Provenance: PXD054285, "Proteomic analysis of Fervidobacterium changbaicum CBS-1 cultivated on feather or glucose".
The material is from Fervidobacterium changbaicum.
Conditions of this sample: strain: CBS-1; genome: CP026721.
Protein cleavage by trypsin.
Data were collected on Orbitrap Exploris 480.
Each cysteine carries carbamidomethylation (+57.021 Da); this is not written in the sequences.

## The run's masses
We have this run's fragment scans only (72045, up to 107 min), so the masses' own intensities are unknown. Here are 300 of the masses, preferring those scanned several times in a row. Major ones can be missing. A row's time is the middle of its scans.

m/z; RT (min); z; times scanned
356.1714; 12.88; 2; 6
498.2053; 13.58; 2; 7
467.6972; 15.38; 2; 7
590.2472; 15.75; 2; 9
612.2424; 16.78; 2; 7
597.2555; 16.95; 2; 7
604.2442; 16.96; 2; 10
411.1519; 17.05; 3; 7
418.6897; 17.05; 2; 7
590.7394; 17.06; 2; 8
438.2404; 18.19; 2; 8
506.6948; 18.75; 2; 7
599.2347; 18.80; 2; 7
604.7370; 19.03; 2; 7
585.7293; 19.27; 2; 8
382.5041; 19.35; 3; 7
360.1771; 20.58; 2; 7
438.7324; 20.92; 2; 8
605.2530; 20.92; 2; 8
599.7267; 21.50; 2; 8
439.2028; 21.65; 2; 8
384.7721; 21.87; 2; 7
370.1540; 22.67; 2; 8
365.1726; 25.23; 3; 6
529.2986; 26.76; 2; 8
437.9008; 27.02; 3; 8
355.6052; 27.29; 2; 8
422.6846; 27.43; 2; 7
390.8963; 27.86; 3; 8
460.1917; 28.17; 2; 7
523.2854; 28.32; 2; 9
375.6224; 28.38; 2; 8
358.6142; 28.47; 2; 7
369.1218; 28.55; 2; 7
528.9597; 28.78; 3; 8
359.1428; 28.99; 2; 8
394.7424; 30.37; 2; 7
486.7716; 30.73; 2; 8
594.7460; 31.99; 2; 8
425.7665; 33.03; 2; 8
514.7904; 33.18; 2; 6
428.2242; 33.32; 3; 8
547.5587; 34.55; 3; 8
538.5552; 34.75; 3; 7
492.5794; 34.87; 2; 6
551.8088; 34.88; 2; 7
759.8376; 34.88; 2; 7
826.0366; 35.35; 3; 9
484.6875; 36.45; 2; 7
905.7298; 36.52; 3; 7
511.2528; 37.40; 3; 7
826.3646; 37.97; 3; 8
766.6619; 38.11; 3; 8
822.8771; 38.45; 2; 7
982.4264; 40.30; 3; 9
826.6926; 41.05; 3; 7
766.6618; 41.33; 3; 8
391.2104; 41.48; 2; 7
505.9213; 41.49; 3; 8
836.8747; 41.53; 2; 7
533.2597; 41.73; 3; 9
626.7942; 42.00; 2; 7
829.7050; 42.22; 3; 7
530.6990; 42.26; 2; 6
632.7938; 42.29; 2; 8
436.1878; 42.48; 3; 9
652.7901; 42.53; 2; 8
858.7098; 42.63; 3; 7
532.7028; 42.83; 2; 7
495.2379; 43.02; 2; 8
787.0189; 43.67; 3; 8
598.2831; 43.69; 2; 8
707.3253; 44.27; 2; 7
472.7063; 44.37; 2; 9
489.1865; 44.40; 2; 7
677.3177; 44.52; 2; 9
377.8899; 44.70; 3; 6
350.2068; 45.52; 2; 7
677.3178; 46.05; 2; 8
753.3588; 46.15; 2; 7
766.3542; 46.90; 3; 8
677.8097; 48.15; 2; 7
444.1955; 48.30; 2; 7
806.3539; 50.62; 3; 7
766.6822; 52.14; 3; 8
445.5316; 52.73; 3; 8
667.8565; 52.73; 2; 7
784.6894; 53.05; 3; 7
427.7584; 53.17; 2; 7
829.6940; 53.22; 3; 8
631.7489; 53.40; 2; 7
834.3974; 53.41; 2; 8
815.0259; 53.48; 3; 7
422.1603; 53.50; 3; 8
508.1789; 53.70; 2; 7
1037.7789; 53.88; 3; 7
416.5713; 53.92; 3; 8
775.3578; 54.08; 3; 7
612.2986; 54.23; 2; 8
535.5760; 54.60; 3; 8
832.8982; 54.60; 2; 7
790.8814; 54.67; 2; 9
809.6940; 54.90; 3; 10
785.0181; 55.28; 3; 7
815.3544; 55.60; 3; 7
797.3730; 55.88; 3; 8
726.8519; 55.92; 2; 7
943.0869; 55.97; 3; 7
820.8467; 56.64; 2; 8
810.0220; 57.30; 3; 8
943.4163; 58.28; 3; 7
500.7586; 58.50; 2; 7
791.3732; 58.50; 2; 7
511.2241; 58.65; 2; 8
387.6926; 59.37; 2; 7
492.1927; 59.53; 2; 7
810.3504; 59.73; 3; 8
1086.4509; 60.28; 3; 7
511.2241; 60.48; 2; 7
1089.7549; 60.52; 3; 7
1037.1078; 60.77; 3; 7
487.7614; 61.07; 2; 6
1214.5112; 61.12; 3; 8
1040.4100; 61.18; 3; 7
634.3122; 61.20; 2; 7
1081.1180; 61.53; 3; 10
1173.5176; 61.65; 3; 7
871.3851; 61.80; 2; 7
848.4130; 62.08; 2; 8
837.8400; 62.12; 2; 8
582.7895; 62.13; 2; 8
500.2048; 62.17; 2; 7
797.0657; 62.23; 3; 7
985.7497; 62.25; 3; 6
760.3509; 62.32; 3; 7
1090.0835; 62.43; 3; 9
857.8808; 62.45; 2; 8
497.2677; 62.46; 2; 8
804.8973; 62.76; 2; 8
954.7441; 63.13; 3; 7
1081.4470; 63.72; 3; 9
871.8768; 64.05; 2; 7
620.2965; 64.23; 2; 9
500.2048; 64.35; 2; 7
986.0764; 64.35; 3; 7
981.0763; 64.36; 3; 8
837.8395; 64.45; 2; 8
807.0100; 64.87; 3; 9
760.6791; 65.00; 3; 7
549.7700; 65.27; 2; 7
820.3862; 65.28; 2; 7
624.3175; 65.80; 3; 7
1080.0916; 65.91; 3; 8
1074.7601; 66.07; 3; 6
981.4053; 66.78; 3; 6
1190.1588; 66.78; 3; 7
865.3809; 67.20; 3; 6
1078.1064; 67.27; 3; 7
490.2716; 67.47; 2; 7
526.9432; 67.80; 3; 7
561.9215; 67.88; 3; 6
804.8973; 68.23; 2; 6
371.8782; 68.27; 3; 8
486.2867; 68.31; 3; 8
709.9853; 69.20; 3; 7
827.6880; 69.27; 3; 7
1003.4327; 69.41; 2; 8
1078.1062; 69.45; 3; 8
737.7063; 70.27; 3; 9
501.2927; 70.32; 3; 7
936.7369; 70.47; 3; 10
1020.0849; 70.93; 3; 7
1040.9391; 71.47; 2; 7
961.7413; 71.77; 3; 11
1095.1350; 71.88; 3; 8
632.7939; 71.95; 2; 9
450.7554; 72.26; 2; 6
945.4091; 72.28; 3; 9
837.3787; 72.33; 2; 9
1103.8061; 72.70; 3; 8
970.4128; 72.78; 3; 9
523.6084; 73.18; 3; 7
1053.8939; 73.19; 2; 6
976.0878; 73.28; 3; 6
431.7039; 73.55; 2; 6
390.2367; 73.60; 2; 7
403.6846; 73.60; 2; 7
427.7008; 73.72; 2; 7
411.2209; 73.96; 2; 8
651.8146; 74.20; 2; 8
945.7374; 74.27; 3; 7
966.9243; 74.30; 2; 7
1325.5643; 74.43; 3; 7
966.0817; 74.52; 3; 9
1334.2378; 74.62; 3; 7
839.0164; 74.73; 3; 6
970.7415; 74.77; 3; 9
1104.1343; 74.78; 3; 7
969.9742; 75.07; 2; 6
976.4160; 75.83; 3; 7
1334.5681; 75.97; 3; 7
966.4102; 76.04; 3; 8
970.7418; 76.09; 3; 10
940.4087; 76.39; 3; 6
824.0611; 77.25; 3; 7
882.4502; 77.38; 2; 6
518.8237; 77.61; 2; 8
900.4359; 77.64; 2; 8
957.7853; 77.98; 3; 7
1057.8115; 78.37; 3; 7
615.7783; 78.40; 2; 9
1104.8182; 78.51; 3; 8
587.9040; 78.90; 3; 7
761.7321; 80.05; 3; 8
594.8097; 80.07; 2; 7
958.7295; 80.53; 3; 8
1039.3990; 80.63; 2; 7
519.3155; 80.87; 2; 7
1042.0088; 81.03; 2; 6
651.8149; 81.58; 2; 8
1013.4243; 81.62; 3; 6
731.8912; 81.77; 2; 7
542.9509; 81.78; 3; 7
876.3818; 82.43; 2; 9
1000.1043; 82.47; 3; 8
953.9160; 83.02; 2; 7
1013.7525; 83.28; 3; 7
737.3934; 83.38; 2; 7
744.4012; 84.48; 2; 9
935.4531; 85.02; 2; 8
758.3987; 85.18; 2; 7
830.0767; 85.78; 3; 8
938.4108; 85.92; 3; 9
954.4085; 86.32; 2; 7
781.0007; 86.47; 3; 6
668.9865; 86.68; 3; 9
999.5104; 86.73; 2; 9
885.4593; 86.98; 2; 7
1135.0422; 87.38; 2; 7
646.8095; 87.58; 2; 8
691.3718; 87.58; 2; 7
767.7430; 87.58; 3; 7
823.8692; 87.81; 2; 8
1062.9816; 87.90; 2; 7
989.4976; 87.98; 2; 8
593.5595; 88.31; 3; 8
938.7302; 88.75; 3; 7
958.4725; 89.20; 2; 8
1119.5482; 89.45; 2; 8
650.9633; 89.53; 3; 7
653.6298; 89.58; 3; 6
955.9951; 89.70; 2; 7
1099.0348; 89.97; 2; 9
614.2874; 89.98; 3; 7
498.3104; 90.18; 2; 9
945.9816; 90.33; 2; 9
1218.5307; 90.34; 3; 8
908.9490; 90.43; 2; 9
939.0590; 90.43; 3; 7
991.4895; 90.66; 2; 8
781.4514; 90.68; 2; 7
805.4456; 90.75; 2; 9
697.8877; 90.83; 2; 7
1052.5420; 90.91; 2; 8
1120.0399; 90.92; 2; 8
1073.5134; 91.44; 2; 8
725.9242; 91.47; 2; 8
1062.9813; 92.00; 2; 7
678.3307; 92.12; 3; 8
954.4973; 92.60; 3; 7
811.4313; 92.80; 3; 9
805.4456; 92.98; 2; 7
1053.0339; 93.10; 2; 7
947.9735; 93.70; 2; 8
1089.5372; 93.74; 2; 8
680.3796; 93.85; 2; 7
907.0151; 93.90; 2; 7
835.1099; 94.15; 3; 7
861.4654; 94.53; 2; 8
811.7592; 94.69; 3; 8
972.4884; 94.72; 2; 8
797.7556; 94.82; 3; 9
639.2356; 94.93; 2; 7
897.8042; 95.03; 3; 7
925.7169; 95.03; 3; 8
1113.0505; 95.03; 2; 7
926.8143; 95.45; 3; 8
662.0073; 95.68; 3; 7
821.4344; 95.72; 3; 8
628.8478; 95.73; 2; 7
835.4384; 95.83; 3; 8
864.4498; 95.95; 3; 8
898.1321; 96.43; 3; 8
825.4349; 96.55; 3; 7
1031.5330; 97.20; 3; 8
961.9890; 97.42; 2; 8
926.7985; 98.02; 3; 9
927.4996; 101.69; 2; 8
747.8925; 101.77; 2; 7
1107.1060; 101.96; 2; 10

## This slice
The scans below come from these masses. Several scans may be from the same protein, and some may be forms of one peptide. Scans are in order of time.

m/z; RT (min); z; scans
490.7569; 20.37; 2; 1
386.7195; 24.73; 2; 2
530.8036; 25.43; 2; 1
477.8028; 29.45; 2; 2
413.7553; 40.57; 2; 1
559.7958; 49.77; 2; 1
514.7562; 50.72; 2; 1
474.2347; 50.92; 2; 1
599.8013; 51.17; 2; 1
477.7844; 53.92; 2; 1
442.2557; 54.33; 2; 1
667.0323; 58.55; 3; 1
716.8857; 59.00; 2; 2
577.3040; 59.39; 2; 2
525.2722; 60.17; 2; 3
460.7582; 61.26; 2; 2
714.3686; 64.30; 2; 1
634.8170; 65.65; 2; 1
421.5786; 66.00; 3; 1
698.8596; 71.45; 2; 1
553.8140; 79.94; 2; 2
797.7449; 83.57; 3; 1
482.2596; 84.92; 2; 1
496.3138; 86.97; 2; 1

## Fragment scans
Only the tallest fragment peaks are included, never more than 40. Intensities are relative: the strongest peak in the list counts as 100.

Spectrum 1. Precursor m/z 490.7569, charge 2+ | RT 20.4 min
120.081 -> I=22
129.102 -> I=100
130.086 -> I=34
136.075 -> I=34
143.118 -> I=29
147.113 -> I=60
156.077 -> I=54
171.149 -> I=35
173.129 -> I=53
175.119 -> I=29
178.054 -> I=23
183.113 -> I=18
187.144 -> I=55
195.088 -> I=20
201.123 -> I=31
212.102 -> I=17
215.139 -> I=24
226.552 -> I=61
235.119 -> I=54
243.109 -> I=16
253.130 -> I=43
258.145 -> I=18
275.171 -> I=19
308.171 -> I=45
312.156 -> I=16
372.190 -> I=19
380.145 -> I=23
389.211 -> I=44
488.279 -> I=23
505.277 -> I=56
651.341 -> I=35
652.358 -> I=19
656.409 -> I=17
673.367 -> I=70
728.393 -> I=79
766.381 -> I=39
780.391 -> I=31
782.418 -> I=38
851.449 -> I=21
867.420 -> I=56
Assigned peaks:
129.102: y1-H2O
130.086: y1-NH3
136.075: immonium Y
147.113: y1
173.129: a2
183.113: b2-H2O
201.123: b2
258.145: y2-NH3
275.171: y2
312.156: b3-H2O
372.190: y3-NH3
380.145: int. SEY
389.211: y3
488.279: y4
651.341: y5
780.391: y6
867.420: y7
Call: LSEYVNQK
Estimated probability: 0.99

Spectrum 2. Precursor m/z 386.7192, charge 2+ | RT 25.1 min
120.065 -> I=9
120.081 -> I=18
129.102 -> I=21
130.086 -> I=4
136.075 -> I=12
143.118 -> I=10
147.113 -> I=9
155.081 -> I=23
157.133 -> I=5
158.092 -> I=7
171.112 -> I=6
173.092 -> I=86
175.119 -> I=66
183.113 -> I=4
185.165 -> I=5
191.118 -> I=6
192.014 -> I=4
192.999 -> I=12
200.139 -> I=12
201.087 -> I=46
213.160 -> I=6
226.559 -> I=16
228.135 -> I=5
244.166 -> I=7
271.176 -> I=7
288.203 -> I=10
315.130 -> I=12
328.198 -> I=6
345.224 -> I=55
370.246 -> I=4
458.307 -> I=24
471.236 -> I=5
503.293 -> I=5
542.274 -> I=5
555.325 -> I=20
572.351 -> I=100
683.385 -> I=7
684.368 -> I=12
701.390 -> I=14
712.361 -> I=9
Assigned peaks:
143.118: int. LG-CO
158.092: y1-NH3
171.112: int. LG
173.092: a2
175.119: y1
200.139: int. NL-CO
201.087: b2
228.135: int. NL
271.176: y2-NH3
288.203: y2
315.130: b3
328.198: y3-NH3
345.224: y3
458.307: y4
555.325: y5-NH3
572.351: y5
683.385: y6-H2O
684.368: y6-NH3
701.390: y6
Call: AENLGIR
Estimated probability: 0.99

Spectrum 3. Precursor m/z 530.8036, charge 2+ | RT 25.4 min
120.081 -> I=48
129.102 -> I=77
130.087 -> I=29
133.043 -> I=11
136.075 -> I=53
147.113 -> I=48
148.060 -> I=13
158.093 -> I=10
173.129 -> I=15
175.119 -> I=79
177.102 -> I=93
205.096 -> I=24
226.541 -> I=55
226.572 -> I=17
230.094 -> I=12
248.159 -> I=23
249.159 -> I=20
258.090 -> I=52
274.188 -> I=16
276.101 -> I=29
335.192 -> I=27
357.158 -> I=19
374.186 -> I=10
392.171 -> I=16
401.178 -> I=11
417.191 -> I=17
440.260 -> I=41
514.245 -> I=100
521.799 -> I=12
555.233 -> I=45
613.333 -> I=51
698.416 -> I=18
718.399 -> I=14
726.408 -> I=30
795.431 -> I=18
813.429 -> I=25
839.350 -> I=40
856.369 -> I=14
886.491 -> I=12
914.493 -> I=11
Assigned peaks:
129.102: y1-H2O
130.087: y1-NH3
147.113: y1
248.159: y2
335.192: y3
401.178: b3
521.799: prec-H2O²⁺
613.333: b5
698.416: a6
726.408: b6
795.431: b7-H2O
886.491: y8-H2O
914.493: b8
Call: REDLVISTK
Estimated probability: 0.99

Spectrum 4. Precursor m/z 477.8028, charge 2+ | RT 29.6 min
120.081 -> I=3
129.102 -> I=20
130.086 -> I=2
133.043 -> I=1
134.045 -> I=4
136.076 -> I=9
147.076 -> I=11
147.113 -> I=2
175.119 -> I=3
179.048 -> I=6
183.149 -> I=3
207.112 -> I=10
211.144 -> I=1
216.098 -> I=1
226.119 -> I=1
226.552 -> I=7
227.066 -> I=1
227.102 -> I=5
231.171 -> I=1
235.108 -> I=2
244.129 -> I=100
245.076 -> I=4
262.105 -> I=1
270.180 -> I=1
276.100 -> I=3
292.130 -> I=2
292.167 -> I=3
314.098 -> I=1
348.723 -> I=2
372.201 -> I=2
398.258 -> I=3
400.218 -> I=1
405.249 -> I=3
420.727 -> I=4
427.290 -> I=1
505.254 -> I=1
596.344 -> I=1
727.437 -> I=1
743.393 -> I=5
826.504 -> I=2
Assigned peaks:
211.144: b2-NH3
231.171: y2
400.218: b4
405.249: y8-NH3²⁺
427.290: y4
727.437: y7
826.504: y8
Call: KVGDKPVVL
Estimated probability: 0.90

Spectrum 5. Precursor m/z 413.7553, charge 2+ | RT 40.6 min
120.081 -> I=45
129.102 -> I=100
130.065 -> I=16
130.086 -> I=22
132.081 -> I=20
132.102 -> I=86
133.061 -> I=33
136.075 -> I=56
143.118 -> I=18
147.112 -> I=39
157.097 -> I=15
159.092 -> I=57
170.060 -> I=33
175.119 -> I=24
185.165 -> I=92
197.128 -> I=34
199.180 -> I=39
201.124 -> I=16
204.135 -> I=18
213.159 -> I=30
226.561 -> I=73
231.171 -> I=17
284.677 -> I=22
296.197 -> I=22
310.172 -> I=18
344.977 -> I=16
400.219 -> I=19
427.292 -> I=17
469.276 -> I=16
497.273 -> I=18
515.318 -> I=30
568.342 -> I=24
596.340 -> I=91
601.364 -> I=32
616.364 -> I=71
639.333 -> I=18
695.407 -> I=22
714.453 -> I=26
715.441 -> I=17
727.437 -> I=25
Against scan 4, the neutral mass is about 128.10 Da lighter. The peaks in common include that scan's y2, y4 and y7.
Assigned peaks:
129.102: a2
132.102: y1
157.097: b2
213.159: y2-H2O
231.171: y2
296.197: int. PVV
400.219: b4
427.292: y4
469.276: a5
497.273: b5
568.342: a6
596.340: b6
695.407: b7
727.437: y7
Call: VGDKPVVL
Estimated probability: 0.99

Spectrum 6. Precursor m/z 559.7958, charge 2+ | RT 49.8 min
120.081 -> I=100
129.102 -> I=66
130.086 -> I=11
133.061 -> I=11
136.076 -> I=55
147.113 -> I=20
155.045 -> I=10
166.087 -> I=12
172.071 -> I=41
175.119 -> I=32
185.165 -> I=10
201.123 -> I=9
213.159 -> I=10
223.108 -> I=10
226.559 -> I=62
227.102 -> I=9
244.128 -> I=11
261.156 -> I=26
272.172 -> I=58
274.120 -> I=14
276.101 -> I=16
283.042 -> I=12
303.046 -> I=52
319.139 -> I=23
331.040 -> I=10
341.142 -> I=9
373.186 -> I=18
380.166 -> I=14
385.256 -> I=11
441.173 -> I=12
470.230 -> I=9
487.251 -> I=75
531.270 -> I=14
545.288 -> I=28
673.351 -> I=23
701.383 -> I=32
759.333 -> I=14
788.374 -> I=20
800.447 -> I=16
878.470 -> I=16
Assigned peaks:
120.081: immonium F
129.102: y1-H2O
130.086: y1-NH3
147.113: y1
155.045: b2-NH3
172.071: b2
244.128: y2-NH3
261.156: y2
319.139: b3
341.142: int. PEN
487.251: y4
701.383: y6
800.447: y7
Call: GNFVTLPENK
Estimated probability: 0.99

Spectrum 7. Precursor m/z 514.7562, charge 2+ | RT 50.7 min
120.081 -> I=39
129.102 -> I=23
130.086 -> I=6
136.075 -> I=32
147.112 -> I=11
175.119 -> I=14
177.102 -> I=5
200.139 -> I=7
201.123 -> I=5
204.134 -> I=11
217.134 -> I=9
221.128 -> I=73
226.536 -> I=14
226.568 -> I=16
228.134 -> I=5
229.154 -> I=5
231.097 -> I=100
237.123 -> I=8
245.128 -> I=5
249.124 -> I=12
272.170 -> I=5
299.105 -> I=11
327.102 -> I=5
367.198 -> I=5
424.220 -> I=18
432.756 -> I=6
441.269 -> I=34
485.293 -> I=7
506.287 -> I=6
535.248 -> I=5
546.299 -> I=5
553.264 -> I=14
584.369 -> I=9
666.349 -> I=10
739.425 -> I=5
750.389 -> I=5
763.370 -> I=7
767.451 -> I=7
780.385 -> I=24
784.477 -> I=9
Assigned peaks:
120.081: immonium F
129.102: y1-H2O
130.086: y1-NH3
136.075: immonium Y
147.112: y1
200.139: int. NI-CO
204.134: y2
221.128: a2
228.134: int. NI
249.124: b2
367.198: y3
424.220: y4
535.248: y5-H2O
553.264: y5
666.349: y6
763.370: y7-NH3
780.385: y7
Call: TFNIEGYGK
Estimated probability: 0.99

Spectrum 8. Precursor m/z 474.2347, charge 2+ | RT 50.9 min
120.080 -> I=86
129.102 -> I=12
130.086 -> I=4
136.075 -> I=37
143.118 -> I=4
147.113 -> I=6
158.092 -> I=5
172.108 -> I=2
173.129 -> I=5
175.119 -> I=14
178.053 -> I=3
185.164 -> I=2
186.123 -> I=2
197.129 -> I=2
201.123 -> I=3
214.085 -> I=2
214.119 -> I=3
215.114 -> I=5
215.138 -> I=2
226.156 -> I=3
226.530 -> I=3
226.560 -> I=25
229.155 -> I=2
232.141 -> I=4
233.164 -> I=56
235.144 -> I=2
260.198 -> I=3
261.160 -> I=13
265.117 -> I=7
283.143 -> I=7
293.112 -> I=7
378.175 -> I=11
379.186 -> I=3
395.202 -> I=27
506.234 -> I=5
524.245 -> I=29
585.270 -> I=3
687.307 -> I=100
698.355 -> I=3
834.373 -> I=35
Assigned peaks:
120.080: immonium F
136.075: immonium Y
158.092: y1-NH3
175.119: y1
215.114: y2-NH3
232.141: y2
233.164: a2
261.160: b2
265.117: int. YE-CO
293.112: int. YE
378.175: y3-NH3
395.202: y3
506.234: y4-H2O
524.245: y4
687.307: y5
834.373: y6
Call: LFYEYGR
Estimated probability: 0.99

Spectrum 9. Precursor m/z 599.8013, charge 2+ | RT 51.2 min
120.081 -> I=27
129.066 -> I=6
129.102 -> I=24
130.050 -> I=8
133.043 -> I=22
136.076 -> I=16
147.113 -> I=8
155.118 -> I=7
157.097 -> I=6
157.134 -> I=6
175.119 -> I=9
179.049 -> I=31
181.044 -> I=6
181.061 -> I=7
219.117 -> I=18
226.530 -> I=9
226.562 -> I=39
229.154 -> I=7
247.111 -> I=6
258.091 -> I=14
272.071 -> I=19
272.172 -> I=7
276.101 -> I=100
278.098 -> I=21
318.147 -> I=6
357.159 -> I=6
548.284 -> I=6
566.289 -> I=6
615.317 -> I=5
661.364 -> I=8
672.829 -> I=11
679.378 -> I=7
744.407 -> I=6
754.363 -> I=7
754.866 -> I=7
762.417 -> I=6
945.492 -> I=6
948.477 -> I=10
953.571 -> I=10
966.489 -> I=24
Assigned peaks: none made
Call: none found

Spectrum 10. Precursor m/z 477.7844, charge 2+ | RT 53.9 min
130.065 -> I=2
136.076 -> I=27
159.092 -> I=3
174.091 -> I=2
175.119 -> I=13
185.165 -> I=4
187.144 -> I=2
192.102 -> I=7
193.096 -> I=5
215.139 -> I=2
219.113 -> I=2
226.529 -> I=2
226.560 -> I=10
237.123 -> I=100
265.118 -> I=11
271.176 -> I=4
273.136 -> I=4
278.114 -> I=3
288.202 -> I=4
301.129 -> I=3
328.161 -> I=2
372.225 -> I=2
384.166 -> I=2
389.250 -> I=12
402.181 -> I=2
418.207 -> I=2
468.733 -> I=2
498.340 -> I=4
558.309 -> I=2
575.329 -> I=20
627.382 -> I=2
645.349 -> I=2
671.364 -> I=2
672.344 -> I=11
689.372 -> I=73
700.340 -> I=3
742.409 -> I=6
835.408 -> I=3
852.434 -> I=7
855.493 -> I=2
Assigned peaks:
175.119: y1
185.165: a2
271.176: y2-NH3
288.202: y2
498.340: y4
627.382: y5
742.409: y6
855.493: y7
Call: VLDEPILR
Estimated probability: 0.90

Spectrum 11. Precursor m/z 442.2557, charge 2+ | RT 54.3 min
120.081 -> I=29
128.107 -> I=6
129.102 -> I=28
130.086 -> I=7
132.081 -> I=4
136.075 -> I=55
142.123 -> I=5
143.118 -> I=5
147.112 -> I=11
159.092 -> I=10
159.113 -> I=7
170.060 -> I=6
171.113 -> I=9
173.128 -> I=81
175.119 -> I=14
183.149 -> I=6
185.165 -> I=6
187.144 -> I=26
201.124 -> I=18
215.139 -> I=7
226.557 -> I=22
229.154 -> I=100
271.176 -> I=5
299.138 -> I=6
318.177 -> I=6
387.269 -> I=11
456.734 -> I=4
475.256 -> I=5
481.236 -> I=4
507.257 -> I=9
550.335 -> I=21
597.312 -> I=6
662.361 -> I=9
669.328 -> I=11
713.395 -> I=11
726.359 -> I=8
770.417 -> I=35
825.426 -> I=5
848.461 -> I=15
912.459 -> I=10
Assigned peaks:
136.075: immonium Y
143.118: a2
171.113: b2
175.119: y1
271.176: y2-NH3
387.269: y3
550.335: y4
713.395: y5
770.417: y6
Call: LGYYVIR
Estimated probability: 0.99
Apparently also in the isolation window: TVITSVEM[Oxidation]FRK (3+), giving y1 147.112, b2 201.124, y4 597.312, y5 726.359, y6 825.426, y7 912.459

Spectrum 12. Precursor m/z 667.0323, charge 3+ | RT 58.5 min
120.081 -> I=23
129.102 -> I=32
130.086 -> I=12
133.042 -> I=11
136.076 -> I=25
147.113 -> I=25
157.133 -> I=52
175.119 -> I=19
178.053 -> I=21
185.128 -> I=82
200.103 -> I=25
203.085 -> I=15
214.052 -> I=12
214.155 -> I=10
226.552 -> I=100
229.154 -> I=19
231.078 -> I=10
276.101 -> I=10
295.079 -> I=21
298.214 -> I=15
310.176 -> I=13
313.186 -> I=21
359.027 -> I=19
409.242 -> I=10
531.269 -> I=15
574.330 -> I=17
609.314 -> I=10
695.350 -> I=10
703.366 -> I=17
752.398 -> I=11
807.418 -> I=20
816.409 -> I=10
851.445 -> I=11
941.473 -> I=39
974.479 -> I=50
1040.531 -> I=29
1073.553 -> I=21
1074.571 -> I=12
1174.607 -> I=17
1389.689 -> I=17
Assigned peaks:
129.102: y1-H2O
130.086: y1-NH3
147.113: y1
157.133: a2
185.128: b2
200.103: int. AQ
298.214: b3
313.186: int. LAQ
574.330: y5
695.350: y13²⁺
703.366: y6
807.418: y15-NH3²⁺
851.445: y16²⁺
974.479: y9
1073.553: y10
1174.607: y11
1389.689: y13
Call: IALAQINTTVGDVEGNKQK
Estimated probability: 0.99

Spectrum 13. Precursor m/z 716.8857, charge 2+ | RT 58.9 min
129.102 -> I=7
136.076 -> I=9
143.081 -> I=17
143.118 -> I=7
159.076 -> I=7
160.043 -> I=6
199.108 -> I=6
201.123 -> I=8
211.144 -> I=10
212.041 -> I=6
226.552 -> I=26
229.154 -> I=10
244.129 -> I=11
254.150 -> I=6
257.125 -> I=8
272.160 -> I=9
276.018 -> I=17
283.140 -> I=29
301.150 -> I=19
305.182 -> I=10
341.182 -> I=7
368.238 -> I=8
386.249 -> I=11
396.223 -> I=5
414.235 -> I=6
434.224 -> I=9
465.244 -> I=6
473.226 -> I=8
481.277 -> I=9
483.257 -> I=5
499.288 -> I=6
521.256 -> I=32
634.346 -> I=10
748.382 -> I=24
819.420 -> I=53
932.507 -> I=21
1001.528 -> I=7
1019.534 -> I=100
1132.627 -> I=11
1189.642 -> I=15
Assigned peaks:
129.102: y1-H2O
143.081: b2
159.076: int. TG
201.123: int. IS
244.129: b3
254.150: int. TGI-H2O
272.160: int. TGI
283.140: b4-H2O
301.150: b4
305.182: y3
396.223: b5-H2O
414.235: b5
434.224: y4
483.257: b6-H2O
521.256: y5
634.346: y6
748.382: y7
819.420: y8
932.507: y9
1001.528: y10-H2O
1019.534: y10
1132.627: y11
1189.642: y12
Call: AATGISLANISEGTK
Estimated probability: 0.99

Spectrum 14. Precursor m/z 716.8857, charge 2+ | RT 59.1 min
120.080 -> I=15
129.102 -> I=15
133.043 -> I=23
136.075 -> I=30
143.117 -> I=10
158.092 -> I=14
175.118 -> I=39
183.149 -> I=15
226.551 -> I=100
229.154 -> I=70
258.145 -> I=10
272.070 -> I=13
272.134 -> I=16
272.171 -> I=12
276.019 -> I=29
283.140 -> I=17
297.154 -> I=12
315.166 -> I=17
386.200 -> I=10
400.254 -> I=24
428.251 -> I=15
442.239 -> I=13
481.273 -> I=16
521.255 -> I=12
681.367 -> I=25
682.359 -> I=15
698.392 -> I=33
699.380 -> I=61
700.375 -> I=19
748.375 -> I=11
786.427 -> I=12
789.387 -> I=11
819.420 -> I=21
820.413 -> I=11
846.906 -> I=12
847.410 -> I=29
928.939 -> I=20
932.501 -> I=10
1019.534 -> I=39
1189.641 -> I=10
Same precursor as scan 13 and at about the same time. Shared peaks include that scan's y5, y7, y8, y9, y10 and y12.
Assigned peaks:
129.102: y1-H2O
283.140: b4-H2O
521.255: y5
681.367: y14²⁺
748.375: y7
819.420: y8
932.501: y9
1019.534: y10
1189.641: y12
Call: AATGISLANISEGTK
Estimated probability: 0.99

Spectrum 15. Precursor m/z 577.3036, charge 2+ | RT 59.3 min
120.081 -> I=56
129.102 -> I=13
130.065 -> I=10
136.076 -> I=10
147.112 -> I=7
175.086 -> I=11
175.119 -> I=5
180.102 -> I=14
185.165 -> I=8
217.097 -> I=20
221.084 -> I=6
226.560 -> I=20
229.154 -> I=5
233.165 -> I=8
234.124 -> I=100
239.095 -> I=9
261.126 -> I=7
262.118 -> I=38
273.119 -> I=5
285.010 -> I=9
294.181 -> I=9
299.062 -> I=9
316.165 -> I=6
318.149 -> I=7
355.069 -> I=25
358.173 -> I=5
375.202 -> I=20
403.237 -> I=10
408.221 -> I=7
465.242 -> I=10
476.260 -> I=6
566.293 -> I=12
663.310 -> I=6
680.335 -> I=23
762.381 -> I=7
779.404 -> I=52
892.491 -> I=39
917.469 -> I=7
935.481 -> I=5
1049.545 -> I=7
Assigned peaks:
120.081: immonium F
129.102: y1-H2O
147.112: y1
234.124: a2
262.118: b2
273.119: int. NTG
294.181: y2
358.173: b3-NH3
375.202: b3
408.221: y3
465.242: y4
566.293: y5
663.310: y6-NH3
680.335: y6
762.381: y7-NH3
779.404: y7
892.491: y8
Call: NFIVNTGNFK
Estimated probability: 0.99

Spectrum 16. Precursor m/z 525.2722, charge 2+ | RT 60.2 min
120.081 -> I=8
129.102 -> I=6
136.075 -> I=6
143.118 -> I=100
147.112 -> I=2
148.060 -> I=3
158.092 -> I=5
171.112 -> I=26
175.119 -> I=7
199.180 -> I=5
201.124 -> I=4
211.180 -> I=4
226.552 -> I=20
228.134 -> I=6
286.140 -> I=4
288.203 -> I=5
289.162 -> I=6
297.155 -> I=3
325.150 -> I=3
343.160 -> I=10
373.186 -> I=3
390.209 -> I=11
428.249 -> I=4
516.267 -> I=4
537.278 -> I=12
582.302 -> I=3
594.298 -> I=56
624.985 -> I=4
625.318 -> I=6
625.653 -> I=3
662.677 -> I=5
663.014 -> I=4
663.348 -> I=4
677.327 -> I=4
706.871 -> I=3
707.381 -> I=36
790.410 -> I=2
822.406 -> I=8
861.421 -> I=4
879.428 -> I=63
Assigned peaks:
120.081: immonium F
143.118: a2
158.092: y1-NH3
171.112: b2
175.119: y1
228.134: b3
286.140: int. IGD
289.162: y3
325.150: b4-H2O
343.160: b4
373.186: y4-NH3
390.209: y4
516.267: prec-H2O²⁺
537.278: y5
594.298: y6
707.381: y7
822.406: y8
861.421: y9-H2O
879.428: y9
Call: GIGDLGFTGGR
Estimated probability: 0.99

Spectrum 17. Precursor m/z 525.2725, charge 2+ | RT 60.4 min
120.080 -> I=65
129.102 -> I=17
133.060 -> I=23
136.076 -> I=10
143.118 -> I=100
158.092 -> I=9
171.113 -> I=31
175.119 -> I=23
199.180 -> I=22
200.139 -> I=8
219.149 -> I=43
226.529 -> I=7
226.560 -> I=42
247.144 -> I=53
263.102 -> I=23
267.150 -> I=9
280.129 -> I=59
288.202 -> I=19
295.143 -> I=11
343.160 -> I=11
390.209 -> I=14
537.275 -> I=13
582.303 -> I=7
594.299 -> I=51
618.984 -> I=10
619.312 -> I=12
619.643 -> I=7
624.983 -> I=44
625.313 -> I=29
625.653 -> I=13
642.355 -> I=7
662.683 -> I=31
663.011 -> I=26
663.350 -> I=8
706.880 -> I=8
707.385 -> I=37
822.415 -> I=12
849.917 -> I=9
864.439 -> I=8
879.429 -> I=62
The same precursor as scan 16 and at about the same time. Recurring here: that scan's b4, y1, y4, y5, y6, y7, y8 and y9.
Assigned peaks:
120.080: immonium F
143.118: a2
158.092: y1-NH3
171.113: b2
175.119: y1
200.139: a3
343.160: b4
390.209: y4
537.275: y5
594.299: y6
707.385: y7
822.415: y8
879.429: y9
Call: GIGDLGFTGGR
Estimated probability: 0.99

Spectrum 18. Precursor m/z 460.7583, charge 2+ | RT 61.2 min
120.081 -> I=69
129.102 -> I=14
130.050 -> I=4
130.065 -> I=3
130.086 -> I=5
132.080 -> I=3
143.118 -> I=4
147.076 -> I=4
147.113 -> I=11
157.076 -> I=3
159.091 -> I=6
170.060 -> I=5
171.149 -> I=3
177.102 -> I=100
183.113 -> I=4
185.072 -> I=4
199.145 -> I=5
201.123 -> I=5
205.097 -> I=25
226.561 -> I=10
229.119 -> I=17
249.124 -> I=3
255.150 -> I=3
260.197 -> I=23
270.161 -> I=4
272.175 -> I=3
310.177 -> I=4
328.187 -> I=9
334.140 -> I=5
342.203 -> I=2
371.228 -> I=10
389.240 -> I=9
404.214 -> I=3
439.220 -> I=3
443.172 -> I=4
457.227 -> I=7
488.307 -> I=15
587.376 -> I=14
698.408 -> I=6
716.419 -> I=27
Assigned peaks:
120.081: immonium F
129.102: y1-H2O
130.086: y1-NH3
147.113: y1
177.102: a2
201.123: int. EV-CO
205.097: b2
229.119: int. EV
260.197: y2
328.187: int. VDI
334.140: b3
342.203: int. DIL
457.227: int. EVDI
488.307: y4
587.376: y5
698.408: y6-H2O
716.419: y6
Call: FGEVDILK
Estimated probability: 0.85
Not ruled out: another sequence or form (confidence 0.15)

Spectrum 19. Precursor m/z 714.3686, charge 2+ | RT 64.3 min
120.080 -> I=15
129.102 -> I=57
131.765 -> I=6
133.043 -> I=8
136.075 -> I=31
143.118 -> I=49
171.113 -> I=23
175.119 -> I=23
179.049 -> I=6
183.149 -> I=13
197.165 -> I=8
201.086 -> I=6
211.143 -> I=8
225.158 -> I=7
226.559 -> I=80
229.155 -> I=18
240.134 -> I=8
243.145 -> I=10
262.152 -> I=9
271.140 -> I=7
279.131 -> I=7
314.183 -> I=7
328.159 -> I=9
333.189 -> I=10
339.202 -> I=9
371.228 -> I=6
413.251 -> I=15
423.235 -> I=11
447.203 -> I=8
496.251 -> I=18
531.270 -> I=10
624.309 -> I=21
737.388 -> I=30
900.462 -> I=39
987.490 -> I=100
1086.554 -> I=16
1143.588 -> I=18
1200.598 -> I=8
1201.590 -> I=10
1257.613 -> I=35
Assigned peaks:
136.075: immonium Y
143.118: a2
171.113: b2
175.119: y1
262.152: y2
271.140: int. GGGV
333.189: y3
423.235: b6-H2O
496.251: y4
624.309: y5
737.388: y6
900.462: y7
987.490: y8
1086.554: y9
1143.588: y10
1200.598: y11
1257.613: y12
Call: GLGGGVSYLQYASR
Estimated probability: 0.99

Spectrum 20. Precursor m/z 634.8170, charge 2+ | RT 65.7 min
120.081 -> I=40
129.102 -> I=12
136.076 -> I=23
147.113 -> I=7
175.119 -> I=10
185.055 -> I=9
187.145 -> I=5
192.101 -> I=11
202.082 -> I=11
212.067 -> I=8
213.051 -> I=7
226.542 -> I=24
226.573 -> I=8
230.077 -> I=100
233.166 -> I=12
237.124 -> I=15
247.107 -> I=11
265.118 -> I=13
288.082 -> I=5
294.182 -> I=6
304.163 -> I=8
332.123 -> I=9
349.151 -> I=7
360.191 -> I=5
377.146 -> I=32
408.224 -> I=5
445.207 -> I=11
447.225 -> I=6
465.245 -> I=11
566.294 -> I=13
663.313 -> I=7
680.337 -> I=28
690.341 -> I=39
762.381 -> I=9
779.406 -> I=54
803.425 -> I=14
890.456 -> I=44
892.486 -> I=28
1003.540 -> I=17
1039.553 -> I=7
Against scan 15, this peptide measures about 115.03 Da heavier. Shared peaks include that scan's y1, y2, y3, y4, y5, y6, y7 and y8. Moved by the same mass: scan 15's b2 to 377.146 (b3 here).
Assigned peaks:
120.081: immonium F
129.102: y1-H2O
147.113: y1
202.082: a2
212.067: b2-H2O
213.051: b2-NH3
230.077: b2
294.182: y2
349.151: a3
377.146: b3
408.224: y3
465.245: y4
566.294: y5
663.313: y6-NH3
680.337: y6
762.381: y7-NH3
779.406: y7
892.486: y8
1039.553: y9
Call: DNFIVNTGNFK
Estimated probability: 0.99

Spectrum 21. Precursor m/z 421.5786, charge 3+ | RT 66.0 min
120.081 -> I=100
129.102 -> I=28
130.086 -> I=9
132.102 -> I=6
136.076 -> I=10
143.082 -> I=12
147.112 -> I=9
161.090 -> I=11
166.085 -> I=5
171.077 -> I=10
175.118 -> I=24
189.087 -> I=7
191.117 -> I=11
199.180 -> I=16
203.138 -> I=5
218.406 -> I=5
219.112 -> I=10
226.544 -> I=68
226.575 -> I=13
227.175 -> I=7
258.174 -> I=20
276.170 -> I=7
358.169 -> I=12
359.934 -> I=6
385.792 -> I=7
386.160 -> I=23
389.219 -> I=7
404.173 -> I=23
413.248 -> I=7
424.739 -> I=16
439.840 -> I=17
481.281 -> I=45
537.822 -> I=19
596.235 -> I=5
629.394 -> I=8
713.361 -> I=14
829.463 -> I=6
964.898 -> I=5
Assigned peaks:
120.081: immonium F
161.090: a2
171.077: b2-H2O
175.118: y1
189.087: b2
191.117: int. AF-CO
199.180: int. LL-CO
219.112: int. AF
227.175: int. LL
258.174: y4²⁺
389.219: y6²⁺
424.739: y7²⁺
481.281: y8²⁺
537.822: y9²⁺
Call: STLLAFDIARR
Estimated probability: 0.99

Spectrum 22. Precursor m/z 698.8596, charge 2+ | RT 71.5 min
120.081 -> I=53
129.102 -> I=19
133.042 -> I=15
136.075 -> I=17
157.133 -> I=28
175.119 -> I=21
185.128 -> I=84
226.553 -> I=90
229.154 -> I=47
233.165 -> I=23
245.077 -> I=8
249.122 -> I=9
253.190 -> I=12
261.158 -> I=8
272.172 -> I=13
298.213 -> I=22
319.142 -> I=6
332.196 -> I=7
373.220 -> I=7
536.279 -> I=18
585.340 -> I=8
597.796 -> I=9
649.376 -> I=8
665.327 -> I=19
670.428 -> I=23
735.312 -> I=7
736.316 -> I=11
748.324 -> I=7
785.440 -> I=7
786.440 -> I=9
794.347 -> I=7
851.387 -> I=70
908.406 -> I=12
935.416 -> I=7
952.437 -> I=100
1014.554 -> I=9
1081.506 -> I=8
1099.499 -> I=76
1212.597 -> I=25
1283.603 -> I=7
Assigned peaks:
120.081: immonium F
136.075: immonium Y
157.133: a2
175.119: y1
185.128: b2
233.165: int. LF-CO
249.122: int. FT
261.158: int. LF
272.172: y2
298.213: b3
332.196: int. ALF
373.220: y3
536.279: y4
585.340: b6-H2O
597.796: y10-H2O²⁺
665.327: y5
851.387: y7
935.416: y8-NH3
952.437: y8
1081.506: y9-H2O
1099.499: y9
1212.597: y10
Call: LALFTGEEYTPR
Estimated probability: 0.99

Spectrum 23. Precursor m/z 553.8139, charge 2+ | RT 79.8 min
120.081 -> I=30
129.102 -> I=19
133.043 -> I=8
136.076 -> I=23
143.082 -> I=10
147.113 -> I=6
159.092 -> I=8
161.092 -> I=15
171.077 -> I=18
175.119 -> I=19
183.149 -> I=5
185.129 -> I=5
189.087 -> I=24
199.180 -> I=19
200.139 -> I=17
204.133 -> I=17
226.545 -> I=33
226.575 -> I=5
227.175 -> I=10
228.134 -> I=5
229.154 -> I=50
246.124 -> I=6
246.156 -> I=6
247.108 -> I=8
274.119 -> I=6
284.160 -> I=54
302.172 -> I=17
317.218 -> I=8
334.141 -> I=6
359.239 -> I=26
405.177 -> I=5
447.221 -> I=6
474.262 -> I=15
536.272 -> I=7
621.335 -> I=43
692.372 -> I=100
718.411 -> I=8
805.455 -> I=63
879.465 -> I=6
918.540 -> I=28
Assigned peaks:
120.081: immonium F
161.092: a2
171.077: b2-H2O
175.119: y1
185.129: int. LA
189.087: b2
199.180: int. LL-CO
227.175: int. LL
246.156: y2
284.160: b3-H2O
302.172: b3
334.141: int. AFD
359.239: y3
447.221: int. LAFD
474.262: y4
621.335: y5
692.372: y6
805.455: y7
918.540: y8
Call: STLLAFDIAR
Estimated probability: 0.99

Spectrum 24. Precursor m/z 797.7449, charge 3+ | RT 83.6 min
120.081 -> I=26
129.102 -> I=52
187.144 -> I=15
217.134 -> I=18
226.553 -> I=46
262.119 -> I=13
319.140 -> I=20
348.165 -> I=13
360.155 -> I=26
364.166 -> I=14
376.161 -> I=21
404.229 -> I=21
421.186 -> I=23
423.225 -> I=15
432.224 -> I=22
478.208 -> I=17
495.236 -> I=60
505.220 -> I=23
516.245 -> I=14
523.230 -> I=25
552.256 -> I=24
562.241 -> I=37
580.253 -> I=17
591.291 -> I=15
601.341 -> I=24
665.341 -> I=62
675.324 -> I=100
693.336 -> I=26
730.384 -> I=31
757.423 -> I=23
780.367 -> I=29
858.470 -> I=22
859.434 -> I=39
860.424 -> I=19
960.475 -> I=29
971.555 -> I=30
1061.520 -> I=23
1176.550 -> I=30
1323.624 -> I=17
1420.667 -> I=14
Assigned peaks:
120.081: immonium F
187.144: a2
360.155: int. PFD
516.245: int. PVFGD
601.341: y5
730.384: y6
858.470: b8
859.434: y7
960.475: y8
971.555: b9
1061.520: y9
1176.550: y10
1323.624: y11
1420.667: y12
Call: TLKPVFGDLPFDTTEENLQAR
Estimated probability: 0.90

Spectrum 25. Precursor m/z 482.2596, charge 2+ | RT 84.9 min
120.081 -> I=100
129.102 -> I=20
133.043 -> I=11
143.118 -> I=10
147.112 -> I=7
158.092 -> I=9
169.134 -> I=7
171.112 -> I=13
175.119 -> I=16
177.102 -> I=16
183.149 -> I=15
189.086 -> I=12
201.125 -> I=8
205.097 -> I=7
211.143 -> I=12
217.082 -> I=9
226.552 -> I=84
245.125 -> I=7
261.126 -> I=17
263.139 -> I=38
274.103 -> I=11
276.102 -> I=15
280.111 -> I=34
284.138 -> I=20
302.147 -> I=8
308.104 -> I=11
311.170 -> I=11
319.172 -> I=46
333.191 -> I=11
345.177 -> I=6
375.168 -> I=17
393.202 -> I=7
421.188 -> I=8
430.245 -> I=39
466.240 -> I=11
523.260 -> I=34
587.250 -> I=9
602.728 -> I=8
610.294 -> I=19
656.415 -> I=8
Assigned peaks:
120.081: immonium F
129.102: y1-H2O
133.043: a1
147.112: y1
280.111: a2
308.104: b2
333.191: y2
421.188: b3
430.245: y3
656.415: y5
Call: CFLLPWK
Estimated probability: 0.95

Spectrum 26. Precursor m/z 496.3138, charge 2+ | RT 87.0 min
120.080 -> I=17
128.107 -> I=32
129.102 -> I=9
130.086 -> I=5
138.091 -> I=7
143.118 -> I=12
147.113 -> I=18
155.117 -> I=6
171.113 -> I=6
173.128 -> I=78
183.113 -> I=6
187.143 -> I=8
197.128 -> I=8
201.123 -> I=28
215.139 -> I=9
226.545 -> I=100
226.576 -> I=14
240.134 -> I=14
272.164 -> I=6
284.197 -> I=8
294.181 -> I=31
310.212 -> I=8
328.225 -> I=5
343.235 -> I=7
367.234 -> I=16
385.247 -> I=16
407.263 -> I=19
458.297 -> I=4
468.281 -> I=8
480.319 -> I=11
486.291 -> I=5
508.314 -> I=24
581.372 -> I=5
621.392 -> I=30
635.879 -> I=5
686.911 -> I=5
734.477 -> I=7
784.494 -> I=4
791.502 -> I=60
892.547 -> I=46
Assigned peaks:
120.080: immonium F
129.102: y1-H2O
130.086: y1-NH3
143.118: int. GI-CO
147.113: y1
171.113: int. GI
173.128: a2
183.113: b2-H2O
187.143: int. LT-CO
197.128: int. LT-H2O
201.123: b2
215.139: int. LT
240.134: b3-H2O
284.197: int. GIL
294.181: y2
310.212: int. ILT-H2O
328.225: int. ILT
407.263: y3
508.314: y4
621.392: y5
734.477: y6
791.502: y7
892.547: y8
Call: VTGILTLFK
Estimated probability: 0.99

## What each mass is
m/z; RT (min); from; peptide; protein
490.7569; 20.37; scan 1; LSEYVNQK; nadE
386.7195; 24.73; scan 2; AENLGIR; nadE
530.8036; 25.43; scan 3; REDLVISTK; -
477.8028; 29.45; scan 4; KVGDKPVVL; lnt
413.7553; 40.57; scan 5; VGDKPVVL; lnt
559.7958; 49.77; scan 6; GNFVTLPENK; lnt
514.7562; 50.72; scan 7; TFNIEGYGK; lnt
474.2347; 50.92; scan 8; LFYEYGR; mviN
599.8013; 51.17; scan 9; unknown; -
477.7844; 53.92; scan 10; VLDEPILR; mviN
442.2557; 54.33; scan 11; LGYYVIR; CinA-like protein (A0ABX5QV36)
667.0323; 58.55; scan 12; IALAQINTTVGDVEGNKQK; nadE
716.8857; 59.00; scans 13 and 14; AATGISLANISEGTK; DUF5666 domain-containing protein (A0ABX5QT40)
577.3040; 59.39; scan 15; NFIVNTGNFK; DUF5666 domain-containing protein (A0ABX5QT40)
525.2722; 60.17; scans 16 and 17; GIGDLGFTGGR; lnt
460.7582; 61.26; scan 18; FGEVDILK; -
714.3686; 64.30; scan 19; GLGGGVSYLQYASR; mviN
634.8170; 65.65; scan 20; DNFIVNTGNFK; DUF5666 domain-containing protein (A0ABX5QT40)
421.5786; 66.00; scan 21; STLLAFDIARR; CinA-like protein (A0ABX5QV36)
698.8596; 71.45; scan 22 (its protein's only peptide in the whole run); LALFTGEEYTPR; Fumarate hydratase (A0ABX5QVE0) (rests on one peptide)
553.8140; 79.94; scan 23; STLLAFDIAR; CinA-like protein (A0ABX5QV36)
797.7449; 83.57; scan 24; TLKPVFGDLPFDTTEENLQAR; nadE
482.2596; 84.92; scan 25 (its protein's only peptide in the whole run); CFLLPWK; SUF system NifU family Fe-S cluster assembly protein (A0ABX5QS42) (rests on one peptide)
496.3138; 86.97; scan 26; VTGILTLFK; DUF5666 domain-containing protein (A0ABX5QT40)

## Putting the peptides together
- Scans 1, 2, 12 and 24: 4 peptides of Glutamine-dependent NAD(+) synthetase (nadE, A0ABX5QPR2). These scans cover residues 6-24, 371-377, 393-413 and 468-475 of its 583 residues.
- Scans 4, 5, 6, 7, 16 and 17: 5 peptides of Apolipoprotein N-acyltransferase (lnt, A0ABX5QUF1). These scans cover residues 137-147, 216-224, 353-361 and 435-444 of its 491 residues.
- Scans 8, 10 and 19: 3 peptides of Probable lipid II flippase MurJ (mviN, A0ABX5QS17). These scans cover residues 242-255 and 307-321 of its 477 residues.
- Scans 11, 21 and 23: 3 peptides of CinA-like protein (CBS1_06565, A0ABX5QV36). These scans cover residues 33-39 and 391-401 of its 415 residues.
- Scans 13, 14, 15, 20 and 26: 4 peptides of DUF5666 domain-containing protein (CBS1_07550, A0ABX5QT40). These scans cover residues 488-498, 505-519 and 522-530 of its 546 residues.